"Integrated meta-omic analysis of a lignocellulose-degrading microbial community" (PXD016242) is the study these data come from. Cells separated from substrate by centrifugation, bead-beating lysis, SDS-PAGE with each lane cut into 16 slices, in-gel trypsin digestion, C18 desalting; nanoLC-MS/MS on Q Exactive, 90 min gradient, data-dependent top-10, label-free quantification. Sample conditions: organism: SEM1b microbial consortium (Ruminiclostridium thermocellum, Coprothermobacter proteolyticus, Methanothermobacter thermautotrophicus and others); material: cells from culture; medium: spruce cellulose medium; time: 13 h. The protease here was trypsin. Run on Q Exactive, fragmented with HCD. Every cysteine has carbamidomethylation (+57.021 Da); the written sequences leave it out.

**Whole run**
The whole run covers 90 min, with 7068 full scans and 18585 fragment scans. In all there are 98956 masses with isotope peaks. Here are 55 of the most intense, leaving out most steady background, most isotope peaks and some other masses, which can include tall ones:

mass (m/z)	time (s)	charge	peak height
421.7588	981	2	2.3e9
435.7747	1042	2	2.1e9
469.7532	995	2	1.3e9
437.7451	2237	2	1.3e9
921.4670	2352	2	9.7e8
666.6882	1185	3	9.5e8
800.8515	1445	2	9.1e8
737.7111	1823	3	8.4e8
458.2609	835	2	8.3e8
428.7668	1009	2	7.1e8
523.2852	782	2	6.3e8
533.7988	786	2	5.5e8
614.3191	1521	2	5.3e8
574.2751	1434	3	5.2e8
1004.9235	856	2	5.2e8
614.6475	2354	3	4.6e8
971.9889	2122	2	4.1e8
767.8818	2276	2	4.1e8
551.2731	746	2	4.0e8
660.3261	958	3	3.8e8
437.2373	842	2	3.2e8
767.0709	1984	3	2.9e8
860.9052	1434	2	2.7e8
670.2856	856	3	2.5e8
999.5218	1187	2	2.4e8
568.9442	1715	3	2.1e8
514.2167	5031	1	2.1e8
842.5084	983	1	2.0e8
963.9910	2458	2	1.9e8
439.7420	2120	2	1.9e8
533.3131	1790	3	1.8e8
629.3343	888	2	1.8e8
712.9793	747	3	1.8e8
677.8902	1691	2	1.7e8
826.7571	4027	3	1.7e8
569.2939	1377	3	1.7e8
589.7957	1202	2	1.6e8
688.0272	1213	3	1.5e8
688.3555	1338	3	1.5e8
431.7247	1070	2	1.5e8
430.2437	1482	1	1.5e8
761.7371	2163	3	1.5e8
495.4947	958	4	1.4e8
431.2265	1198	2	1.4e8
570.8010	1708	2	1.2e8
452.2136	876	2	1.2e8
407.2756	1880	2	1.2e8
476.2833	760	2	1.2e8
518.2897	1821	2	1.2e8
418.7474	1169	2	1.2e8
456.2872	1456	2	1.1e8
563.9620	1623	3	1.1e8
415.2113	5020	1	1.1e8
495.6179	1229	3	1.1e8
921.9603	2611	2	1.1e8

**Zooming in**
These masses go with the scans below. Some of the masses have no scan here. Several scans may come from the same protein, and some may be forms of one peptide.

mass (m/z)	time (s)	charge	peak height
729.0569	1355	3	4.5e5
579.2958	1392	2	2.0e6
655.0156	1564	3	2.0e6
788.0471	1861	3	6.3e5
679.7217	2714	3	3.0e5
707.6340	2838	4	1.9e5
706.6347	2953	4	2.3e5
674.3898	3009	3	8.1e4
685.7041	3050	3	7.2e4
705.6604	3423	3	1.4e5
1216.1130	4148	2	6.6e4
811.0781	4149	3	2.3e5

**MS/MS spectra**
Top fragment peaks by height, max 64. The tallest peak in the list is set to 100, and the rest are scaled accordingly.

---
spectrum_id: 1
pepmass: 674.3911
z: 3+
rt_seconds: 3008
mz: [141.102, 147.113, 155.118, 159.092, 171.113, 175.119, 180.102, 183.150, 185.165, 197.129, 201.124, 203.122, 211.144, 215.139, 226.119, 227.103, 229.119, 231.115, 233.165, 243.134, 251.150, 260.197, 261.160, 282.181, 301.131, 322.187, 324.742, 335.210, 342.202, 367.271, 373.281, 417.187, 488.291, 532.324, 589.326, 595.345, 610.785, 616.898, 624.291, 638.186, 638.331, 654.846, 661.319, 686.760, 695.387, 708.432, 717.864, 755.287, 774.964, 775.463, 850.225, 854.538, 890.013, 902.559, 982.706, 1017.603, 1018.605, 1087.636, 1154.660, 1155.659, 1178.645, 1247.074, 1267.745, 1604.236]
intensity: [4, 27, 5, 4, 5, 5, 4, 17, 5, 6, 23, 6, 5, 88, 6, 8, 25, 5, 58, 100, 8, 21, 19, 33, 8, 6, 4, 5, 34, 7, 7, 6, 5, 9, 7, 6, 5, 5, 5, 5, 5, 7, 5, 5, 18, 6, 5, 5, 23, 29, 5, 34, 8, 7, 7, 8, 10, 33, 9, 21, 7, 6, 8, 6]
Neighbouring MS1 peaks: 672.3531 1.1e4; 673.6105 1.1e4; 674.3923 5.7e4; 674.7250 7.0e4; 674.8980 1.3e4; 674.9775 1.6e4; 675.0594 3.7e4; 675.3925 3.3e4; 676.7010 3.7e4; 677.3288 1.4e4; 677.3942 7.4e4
Peak assignments: b2 = 243.134; a2 = 215.139; y8 = 854.538; b3 = 342.202; internal-PLA = 282.181; y14²⁺ M+1 = 775.463; y1 = 147.113; internal-EV = 229.119; internal-EV-CO = 201.124; y14²⁺ = 774.964; y2 = 260.197; internal-PLALHY = 695.387; internal-PL-CO = 183.150; y9 M+1 = 1018.605; y10 = 1154.660; internal-PLALH = 532.324; y9 = 1017.603; y16²⁺ = 890.013; y11 = 1267.745; internal-LH = 251.150; internal-HY = 301.131; y3 = 373.281; internal-PGVVEL = 595.345; internal-ALH = 322.187; internal-VM-CO = 203.122; internal-VM = 231.115; internal-PL = 211.144
Top hit: IEVMPLALHYPGVVELLK
Match confidence: 99%

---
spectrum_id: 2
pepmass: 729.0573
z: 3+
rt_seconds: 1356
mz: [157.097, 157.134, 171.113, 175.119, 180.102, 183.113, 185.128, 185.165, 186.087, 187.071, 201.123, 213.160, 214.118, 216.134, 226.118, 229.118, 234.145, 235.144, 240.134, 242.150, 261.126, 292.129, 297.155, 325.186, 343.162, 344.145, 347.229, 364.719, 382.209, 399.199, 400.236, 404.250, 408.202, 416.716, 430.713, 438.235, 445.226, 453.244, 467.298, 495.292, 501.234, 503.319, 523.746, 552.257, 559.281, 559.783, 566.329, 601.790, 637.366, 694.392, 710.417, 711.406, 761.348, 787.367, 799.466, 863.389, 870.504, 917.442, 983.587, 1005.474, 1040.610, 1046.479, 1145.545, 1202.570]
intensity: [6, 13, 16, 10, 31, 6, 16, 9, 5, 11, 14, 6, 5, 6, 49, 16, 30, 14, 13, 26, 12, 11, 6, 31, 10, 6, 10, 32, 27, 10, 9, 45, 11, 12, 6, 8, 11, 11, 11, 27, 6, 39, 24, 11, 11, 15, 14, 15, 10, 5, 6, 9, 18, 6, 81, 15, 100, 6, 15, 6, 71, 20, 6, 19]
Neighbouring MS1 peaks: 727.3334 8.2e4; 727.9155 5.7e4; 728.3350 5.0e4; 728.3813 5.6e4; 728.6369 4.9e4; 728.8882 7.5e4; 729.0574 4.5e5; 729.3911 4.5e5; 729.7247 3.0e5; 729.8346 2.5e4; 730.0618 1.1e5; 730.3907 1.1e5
Peak assignments: y9 = 870.504; y8 = 799.466; y11 = 1040.610; internal-PQ = 226.118; y4 = 404.250; y5 = 503.319; y7²⁺ = 364.719; internal-PQV = 325.186; y2 = 234.145; internal-PQVG = 382.209; internal-PQVGI = 495.292; internal-GLA = 242.150; b9²⁺ = 523.746; b9 = 1046.479; b11 = 1202.570; b6 = 761.348; internal-EV = 229.118; internal-GL = 171.113; internal-LA = 185.128; y10 = 983.587; b11²⁺ = 601.790; internal-IS = 201.123; internal-LA-CO = 157.134; internal-AAP = 240.134; b2 = 261.126; internal-EG = 187.071; internal-NEV = 343.162; y3 = 347.229; y7-NH3 = 711.406; y8²⁺ = 400.236; b7²⁺ = 430.713; internal-GV = 157.097; y2-H2O = 216.134; internal-APQ = 297.155; b10 = 1145.545; internal-IS-H2O = 183.113; b4-NH3 = 501.234; y7-H2O = 710.417; internal-GVG = 214.118
Top hit: LM[Oxidation]KENEVEGVGLAAPQVGISK
Match confidence: 99%

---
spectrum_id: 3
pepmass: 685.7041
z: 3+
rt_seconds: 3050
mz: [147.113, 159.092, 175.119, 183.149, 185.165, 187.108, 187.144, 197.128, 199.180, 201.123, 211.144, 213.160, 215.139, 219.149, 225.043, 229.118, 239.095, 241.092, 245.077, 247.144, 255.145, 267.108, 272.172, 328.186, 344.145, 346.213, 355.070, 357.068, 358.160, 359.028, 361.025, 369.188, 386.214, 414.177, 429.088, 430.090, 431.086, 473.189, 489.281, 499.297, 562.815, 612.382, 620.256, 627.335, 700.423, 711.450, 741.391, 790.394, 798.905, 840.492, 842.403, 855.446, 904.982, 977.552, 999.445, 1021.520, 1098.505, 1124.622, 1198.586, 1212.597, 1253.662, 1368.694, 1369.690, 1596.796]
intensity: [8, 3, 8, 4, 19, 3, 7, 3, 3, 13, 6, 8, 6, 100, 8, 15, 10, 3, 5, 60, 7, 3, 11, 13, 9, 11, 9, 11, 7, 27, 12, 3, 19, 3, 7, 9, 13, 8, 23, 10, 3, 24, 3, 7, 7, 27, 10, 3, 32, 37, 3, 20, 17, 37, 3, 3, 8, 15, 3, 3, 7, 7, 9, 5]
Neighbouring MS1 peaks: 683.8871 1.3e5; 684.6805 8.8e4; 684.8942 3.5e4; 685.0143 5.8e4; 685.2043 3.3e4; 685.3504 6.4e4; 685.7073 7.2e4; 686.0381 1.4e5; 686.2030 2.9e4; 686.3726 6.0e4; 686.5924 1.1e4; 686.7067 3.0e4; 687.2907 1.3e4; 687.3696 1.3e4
Peak assignments: a2 = 219.149; b2 = 247.144; y7 = 840.492; y8 = 977.552; y13²⁺ = 798.905; y6 = 711.450; y5 = 612.382; y8²⁺ = 489.281; y14²⁺ = 855.446; internal-VI-CO = 185.165; y3 = 386.214; y15²⁺ = 904.982; internal-ID = 229.118; y9 = 1124.622; internal-ID-CO = 201.123; internal-VID = 328.186; y2 = 272.172; b3 = 346.213; y4 = 499.297; y12²⁺ = 741.391; y11 M+1 = 1369.690; internal-DLD = 344.145; internal-VI = 213.160; y1 = 175.119; internal-DLDE = 473.189; internal-LDE = 358.160; y10 = 1253.662; y11 = 1368.694; y2-NH3 = 255.145; y10²⁺ = 627.335; internal-DE = 245.077; y13 = 1596.796; internal-HE = 267.108; y13-NH3²⁺ = 790.394; y9²⁺ = 562.815; y3-NH3 = 369.188; internal-EFH = 414.177
Top hit: FVVIDLDEFHEVLINPR
Match confidence: 99%

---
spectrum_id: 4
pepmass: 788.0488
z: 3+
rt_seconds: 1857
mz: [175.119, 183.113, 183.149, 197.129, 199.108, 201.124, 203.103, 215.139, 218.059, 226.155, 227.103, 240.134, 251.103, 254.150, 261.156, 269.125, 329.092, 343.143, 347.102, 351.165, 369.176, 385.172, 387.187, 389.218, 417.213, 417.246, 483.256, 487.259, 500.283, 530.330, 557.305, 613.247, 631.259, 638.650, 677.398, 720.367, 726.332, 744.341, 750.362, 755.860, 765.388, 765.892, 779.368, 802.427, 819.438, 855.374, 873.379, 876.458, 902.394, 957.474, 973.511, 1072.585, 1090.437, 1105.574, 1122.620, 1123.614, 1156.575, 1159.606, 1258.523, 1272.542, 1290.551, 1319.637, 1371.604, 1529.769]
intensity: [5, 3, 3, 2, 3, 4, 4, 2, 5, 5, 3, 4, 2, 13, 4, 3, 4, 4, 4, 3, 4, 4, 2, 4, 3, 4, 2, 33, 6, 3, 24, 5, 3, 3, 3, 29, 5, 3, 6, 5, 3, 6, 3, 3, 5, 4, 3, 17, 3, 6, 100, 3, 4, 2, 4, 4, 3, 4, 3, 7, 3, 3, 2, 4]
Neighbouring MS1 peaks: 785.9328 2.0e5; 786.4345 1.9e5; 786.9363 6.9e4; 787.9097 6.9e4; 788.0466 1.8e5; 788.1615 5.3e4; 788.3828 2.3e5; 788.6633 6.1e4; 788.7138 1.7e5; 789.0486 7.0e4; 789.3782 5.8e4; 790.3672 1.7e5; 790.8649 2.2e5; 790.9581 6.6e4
Peak assignments: y9 = 973.511; y9²⁺ = 487.259; y6 = 720.367; y5 = 557.305; y8 = 876.458; internal-VPG = 254.150; b11-H2O = 1272.542; y4 = 500.283; y7 = 819.438; y1 = 175.119; b5-H2O = 613.247; internal-GC = 218.059; b6-H2O = 726.332; b2-H2O = 240.134; b9 = 1090.437; b3-H2O = 369.176; internal-EGC-H2O = 329.092; internal-LS = 201.124; b7-H2O = 855.374; y11 = 1159.606; internal-EGC = 347.102; internal-LS-H2O = 183.113; b6 = 744.341; b7 = 873.379; b11 = 1290.551; b5 = 631.259; internal-PGVY = 417.213; y10 = 1072.585; internal-VP = 197.129; b12-H2O = 1371.604; b3 = 387.187; y4-NH3 = 483.256
Top hit: EKEEDIEGCLSVPGVYGPVER
Match confidence: 99%

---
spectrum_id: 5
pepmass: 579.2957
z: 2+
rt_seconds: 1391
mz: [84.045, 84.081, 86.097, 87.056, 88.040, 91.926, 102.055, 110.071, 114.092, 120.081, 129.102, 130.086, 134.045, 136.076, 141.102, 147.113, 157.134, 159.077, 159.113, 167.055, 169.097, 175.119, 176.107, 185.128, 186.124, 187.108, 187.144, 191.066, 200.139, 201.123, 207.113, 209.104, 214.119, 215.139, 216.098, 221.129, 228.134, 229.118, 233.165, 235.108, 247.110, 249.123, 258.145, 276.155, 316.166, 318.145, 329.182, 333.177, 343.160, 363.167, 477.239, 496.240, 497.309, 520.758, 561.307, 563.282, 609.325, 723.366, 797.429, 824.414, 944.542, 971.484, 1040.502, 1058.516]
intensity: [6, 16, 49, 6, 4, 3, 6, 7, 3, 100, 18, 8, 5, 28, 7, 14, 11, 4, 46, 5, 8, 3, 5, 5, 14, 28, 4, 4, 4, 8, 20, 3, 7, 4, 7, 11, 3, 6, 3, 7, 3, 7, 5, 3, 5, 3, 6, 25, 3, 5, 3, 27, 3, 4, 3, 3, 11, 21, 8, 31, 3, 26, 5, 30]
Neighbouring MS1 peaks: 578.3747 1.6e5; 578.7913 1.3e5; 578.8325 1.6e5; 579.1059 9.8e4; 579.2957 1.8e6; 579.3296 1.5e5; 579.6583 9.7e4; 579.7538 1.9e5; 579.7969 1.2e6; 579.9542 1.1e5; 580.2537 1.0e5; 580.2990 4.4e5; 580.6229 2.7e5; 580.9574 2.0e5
Peak assignments: imm. F = 120.081; imm. L/I = 86.097; a2 = 159.113; y7 = 824.414; y9 = 1058.516; b2 = 187.108; imm. Y = 136.076; y4 = 496.240; y8 = 971.484; y3 = 333.177; y6 = 723.366; internal-SF-CO = 207.113; y1-H2O = 129.102; imm. K-NH3 = 84.081; y1 = 147.113; internal-FT-CO = 221.129; y5 = 609.325; y1-NH3 = 130.086; b2-H2O = 169.097; internal-TN = 216.098; internal-FT = 249.123; internal-SF = 235.108; internal-TNL = 329.182; imm. N = 87.056; imm. E-H2O = 84.045; imm. E = 102.055; y9-H2O = 1040.502; y2-H2O = 258.145; internal-FTN = 363.167; b3-H2O = 316.166; y9-H2O²⁺ = 520.758; internal-NL-CO = 200.139; internal-NL = 228.134; y8-H2O²⁺ = 477.239; y2 = 276.155
Top hit: VSFTNLYGEK
Match confidence: 99%

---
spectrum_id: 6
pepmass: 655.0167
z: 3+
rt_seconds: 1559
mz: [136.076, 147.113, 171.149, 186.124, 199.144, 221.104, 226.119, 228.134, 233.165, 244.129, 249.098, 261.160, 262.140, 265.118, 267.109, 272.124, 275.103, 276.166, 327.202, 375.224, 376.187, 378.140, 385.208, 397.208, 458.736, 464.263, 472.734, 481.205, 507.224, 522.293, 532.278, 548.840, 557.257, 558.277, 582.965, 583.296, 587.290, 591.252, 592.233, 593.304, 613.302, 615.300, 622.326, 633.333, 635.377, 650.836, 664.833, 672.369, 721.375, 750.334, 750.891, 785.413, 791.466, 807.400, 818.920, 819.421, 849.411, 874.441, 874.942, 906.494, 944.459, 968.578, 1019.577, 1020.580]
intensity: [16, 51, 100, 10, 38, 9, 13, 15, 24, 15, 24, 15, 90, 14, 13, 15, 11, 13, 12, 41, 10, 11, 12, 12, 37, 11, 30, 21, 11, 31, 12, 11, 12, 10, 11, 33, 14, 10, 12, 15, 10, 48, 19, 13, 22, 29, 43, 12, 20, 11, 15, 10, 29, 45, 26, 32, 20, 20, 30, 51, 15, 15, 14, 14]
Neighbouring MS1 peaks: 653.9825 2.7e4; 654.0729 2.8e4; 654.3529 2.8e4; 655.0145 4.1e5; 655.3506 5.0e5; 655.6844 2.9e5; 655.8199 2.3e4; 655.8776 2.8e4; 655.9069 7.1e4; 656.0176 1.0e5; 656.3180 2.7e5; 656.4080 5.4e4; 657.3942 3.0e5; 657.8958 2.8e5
Peak assignments: a2 = 171.149; y2 = 262.140; y8 = 906.494; y1 = 147.113; b11²⁺ = 615.300; b7 = 807.400; b12²⁺ = 664.833; y3 = 375.224; b2 = 199.144; y14²⁺ M+1 = 819.421; y4 = 522.293; y15-NH3²⁺ M+1 = 874.942; b8²⁺ = 472.734; y7 = 791.466; y14²⁺ = 818.920; internal-HE-H2O = 249.098; internal-LF-CO = 233.165; y5 = 635.377; internal-HEVD = 481.205; b13²⁺ = 721.375; y15-NH3²⁺ = 874.441; b5 = 593.304; b8 = 944.459; internal-DGV = 272.124; y2-H2O = 244.129; internal-LF = 261.160; internal-VQ = 228.134; y9 M+1 = 1020.580; y9 = 1019.577; internal-HE = 267.109; b3 = 327.202; internal-LDGV = 385.208; b4 = 464.263; internal-FID = 376.187
Top hit: VVQHEVDHLDGVLFIDK
Match confidence: 99%

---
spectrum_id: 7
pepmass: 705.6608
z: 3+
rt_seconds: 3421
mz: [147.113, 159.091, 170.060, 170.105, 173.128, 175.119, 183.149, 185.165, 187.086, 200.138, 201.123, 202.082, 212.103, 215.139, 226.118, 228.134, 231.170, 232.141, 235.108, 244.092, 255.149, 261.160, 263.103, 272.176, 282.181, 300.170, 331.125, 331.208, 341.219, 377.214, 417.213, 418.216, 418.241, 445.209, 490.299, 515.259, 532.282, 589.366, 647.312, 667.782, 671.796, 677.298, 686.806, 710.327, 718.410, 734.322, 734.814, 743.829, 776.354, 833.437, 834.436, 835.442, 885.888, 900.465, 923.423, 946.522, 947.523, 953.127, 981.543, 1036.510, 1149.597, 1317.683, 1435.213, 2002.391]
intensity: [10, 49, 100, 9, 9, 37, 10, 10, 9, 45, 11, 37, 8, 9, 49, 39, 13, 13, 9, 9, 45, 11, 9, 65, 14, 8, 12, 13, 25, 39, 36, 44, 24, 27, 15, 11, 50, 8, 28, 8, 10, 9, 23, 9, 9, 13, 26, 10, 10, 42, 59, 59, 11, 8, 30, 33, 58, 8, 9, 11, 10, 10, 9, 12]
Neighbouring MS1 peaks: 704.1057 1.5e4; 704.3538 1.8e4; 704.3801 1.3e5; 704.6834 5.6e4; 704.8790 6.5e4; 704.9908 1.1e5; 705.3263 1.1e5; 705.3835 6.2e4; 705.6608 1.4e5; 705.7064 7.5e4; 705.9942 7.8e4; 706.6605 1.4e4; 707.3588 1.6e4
Peak assignments: -
Top hit: unidentified

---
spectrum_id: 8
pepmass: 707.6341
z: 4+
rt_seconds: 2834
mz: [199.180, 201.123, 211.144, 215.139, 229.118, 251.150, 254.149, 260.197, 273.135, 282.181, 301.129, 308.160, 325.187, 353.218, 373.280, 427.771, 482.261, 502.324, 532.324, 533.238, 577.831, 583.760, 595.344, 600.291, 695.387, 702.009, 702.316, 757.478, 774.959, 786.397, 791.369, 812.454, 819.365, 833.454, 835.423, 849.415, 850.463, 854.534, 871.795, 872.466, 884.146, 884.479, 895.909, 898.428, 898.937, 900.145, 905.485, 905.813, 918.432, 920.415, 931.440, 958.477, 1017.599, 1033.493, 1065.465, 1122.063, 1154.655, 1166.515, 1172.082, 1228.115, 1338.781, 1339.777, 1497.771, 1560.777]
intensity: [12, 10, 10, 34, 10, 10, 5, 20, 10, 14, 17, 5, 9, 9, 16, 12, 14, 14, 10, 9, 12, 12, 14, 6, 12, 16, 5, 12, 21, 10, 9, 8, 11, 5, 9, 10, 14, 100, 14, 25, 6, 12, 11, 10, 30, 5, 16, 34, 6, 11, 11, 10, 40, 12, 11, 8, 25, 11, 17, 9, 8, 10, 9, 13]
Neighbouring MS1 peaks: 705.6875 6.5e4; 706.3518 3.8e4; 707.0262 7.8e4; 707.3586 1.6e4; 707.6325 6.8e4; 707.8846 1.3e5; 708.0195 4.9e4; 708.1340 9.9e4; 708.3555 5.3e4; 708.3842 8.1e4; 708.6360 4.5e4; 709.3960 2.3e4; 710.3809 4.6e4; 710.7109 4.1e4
Against scan 1, this peptide measures about 806.36 Da heavier. The peaks in common include scan 1's y2, y3, y8, y9, y10 and y14²⁺.
Peak assignments: y8 = 854.534; y9 = 1017.599; b2 = 215.139; y23³⁺ M+1 = 905.813; y10 = 1154.655; y14²⁺ = 774.959; y2 = 260.197; internal-HY = 301.129; y23³⁺ = 905.485; y3 = 373.280; y22³⁺ = 871.795; internal-PGVVEL = 595.344; y4 = 502.324; internal-PGVVE = 482.261; internal-PLA = 282.181; b13 = 1560.777; y8²⁺ = 427.771; b8 = 1033.493; y7 = 757.478; internal-PLALHY = 695.387; y10²⁺ = 577.831; internal-LH = 251.150; internal-PL = 211.144; internal-EV = 229.118; internal-HY-CO = 273.135; internal-EV-CO = 201.123; internal-PLALH = 532.324; y12 M+1 = 1339.777; b21²⁺ = 1228.115; internal-PGVV = 353.218; b6 = 791.369; y12 = 1338.781; internal-PGV = 254.149; y21³⁺ = 833.454
Top hit: ITDW[Trp->Kynurenin]DRIEVM[Oxidation]PLALHYPGVVELLK
Match confidence: 85%
Lower-ranked matches: none of these (15%)

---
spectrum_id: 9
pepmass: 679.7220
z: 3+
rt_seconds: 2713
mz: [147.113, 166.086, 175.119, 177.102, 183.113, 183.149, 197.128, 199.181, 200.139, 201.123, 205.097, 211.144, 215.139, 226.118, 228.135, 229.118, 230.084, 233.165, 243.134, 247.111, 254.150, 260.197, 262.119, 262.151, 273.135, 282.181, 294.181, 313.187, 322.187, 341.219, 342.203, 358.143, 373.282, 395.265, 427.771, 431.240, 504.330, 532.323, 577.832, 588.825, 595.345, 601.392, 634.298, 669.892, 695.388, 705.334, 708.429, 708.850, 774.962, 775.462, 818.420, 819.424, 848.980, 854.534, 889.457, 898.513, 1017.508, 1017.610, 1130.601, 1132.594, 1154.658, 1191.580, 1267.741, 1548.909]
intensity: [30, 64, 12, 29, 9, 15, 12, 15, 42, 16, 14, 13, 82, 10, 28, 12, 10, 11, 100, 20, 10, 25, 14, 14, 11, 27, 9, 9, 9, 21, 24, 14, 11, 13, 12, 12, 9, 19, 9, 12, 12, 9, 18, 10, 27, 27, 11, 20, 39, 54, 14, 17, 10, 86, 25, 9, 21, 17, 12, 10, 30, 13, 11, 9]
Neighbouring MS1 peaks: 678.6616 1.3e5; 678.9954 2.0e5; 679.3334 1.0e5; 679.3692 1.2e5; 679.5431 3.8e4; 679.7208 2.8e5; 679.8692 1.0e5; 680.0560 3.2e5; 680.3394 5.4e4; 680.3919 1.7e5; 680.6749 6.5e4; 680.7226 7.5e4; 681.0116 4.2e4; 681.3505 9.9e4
Relative to scan 1, the neutral mass is about 15.99 Da heavier. Recurring here: scan 1's b3, y1, y2, y3, y8, y10, y11 and y14²⁺.
Peak assignments: b2 = 243.134; y8 = 854.534; a2 = 215.139; y14²⁺ M+1 = 775.462; y14²⁺ = 774.962; y1 = 147.113; y10 = 1154.658; internal-PLA = 282.181; internal-PLALHY = 695.388; y2 = 260.197; b3 = 342.203; internal-PLALH = 532.323; internal-PLAL = 395.265; y8²⁺ = 427.771; internal-PGVVEL = 595.345; y11 = 1267.741; y3 = 373.282; internal-PGV = 254.150; y12²⁺ = 669.892; y10²⁺ = 577.832; internal-ALH = 322.187; y5 = 601.392; y14 = 1548.909
Top hit: IEVM[Oxidation]PLALHYPGVVELLK
Match confidence: 99%

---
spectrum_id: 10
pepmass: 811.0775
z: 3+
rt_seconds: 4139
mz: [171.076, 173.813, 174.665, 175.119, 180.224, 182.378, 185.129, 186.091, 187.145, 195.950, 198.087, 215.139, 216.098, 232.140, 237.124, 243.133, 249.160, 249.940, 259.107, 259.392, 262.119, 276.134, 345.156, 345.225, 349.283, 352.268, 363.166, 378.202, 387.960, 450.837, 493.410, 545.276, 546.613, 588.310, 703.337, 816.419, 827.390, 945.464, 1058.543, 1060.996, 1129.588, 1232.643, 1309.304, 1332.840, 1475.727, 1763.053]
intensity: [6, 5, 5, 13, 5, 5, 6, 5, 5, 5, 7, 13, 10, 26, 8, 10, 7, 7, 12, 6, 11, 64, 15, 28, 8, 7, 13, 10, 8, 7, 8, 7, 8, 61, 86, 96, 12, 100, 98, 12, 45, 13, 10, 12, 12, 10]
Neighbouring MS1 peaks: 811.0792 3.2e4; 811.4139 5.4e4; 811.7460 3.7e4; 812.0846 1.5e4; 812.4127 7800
Peak assignments: y8 = 945.464; y9 = 1058.543; y7 = 816.419; y6 = 703.337; b2 = 276.134; y5 = 588.310; y10 = 1129.588; y3 = 345.225; y2 = 232.140; b3-H2O = 345.156; b3 = 363.166; internal-LT = 215.139; y1 = 175.119; b7 = 827.390; b2-NH3 = 259.107; internal-FN = 262.119; internal-LE = 243.133; internal-QS = 216.098; internal-LTY = 378.202; b5-H2O = 545.276; internal-QS-H2O = 198.087; internal-AL = 185.129; internal-LT-CO = 187.145
Top hit: FQSSLTYIFNTALEIDNELGR
Match confidence: 99%

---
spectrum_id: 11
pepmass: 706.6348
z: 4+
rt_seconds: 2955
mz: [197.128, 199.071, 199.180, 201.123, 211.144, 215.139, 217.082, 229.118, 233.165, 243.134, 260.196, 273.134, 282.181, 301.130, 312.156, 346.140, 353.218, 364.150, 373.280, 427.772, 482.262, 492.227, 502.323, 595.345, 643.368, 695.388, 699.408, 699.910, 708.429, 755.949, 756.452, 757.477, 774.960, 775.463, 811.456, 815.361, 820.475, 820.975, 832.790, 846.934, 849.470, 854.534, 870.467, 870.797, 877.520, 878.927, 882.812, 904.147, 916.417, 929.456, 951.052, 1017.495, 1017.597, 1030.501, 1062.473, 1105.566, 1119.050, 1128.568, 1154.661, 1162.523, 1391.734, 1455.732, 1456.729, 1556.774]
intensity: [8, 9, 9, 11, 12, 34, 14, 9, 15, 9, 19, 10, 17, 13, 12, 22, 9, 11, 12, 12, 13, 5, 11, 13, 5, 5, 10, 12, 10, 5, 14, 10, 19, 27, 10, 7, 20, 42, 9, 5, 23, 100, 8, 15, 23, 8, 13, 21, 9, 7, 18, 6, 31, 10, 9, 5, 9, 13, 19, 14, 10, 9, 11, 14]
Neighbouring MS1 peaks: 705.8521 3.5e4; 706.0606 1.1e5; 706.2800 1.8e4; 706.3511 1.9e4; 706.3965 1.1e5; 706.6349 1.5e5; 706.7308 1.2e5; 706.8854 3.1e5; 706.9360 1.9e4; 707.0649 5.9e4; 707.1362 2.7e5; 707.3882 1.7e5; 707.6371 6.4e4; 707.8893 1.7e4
Against scan 8, the neutral mass is about 4.00 Da lighter. Shared peaks include that scan's y3, y4, y7, y8, y8²⁺, y9, y10 and y14²⁺. Shifted by that mass, divided by the ion's charge: scan 8's b13 to 1556.774, y22³⁺ to 870.467, y23³⁺ to 904.147.
Peak assignments: y8 = 854.534; b2 = 215.139; y9 = 1017.597; y14²⁺ M+1 = 775.463; y23³⁺ = 904.147; y14²⁺ = 774.960; y10 = 1154.661; y2 = 260.196; internal-PLA = 282.181; y22³⁺ M+1 = 870.797; b13 = 1556.774; internal-PGVVE = 482.262; internal-PGVVEL = 595.345; b9 = 1128.568; y3 = 373.280; b3-H2O = 312.156; y8²⁺ = 427.772; y4 = 502.323; y7 = 757.477; internal-PGVV = 353.218; b2-H2O = 197.128; y22³⁺ = 870.467; internal-PLALHY = 695.388
Top hit: ITDWDRIEVM[Oxidation]PLALHYPGVVELLK
Match confidence: 99%

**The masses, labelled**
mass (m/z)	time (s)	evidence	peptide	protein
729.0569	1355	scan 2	LM[Oxidation]KENEVEGVGLAAPQVGISK	def
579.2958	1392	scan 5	VSFTNLYGEK	def
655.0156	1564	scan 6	VVQHEVDHLDGVLFIDK	def
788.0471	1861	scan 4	EKEEDIEGCLSVPGVYGPVER	def
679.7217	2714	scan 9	IEVM[Oxidation]PLALHYPGVVELLK	def
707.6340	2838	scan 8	ITDW[Trp->Kynurenin]DRIEVM[Oxidation]PLALHYPGVVELLK	def
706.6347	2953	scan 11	ITDWDRIEVM[Oxidation]PLALHYPGVVELLK	def
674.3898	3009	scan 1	IEVMPLALHYPGVVELLK	def
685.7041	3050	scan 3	FVVIDLDEFHEVLINPR	def
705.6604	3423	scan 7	unlabelled	-
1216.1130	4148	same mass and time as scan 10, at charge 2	FQSSLTYIFNTALEIDNELGR	Uncharacterized protein (A3DEA0)
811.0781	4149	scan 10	FQSSLTYIFNTALEIDNELGR	Uncharacterized protein (A3DEA0)

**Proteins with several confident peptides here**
- Scans 1, 2, 3, 4, 5, 6, 8, 9 and 11: 7 peptides of Peptide deformylase (def, B5Y7H9, Coprothermobacter proteolyticus). These scans cover residues 35-55, 57-73, 80-100, 106-115 and 127-167 of its 171 residues.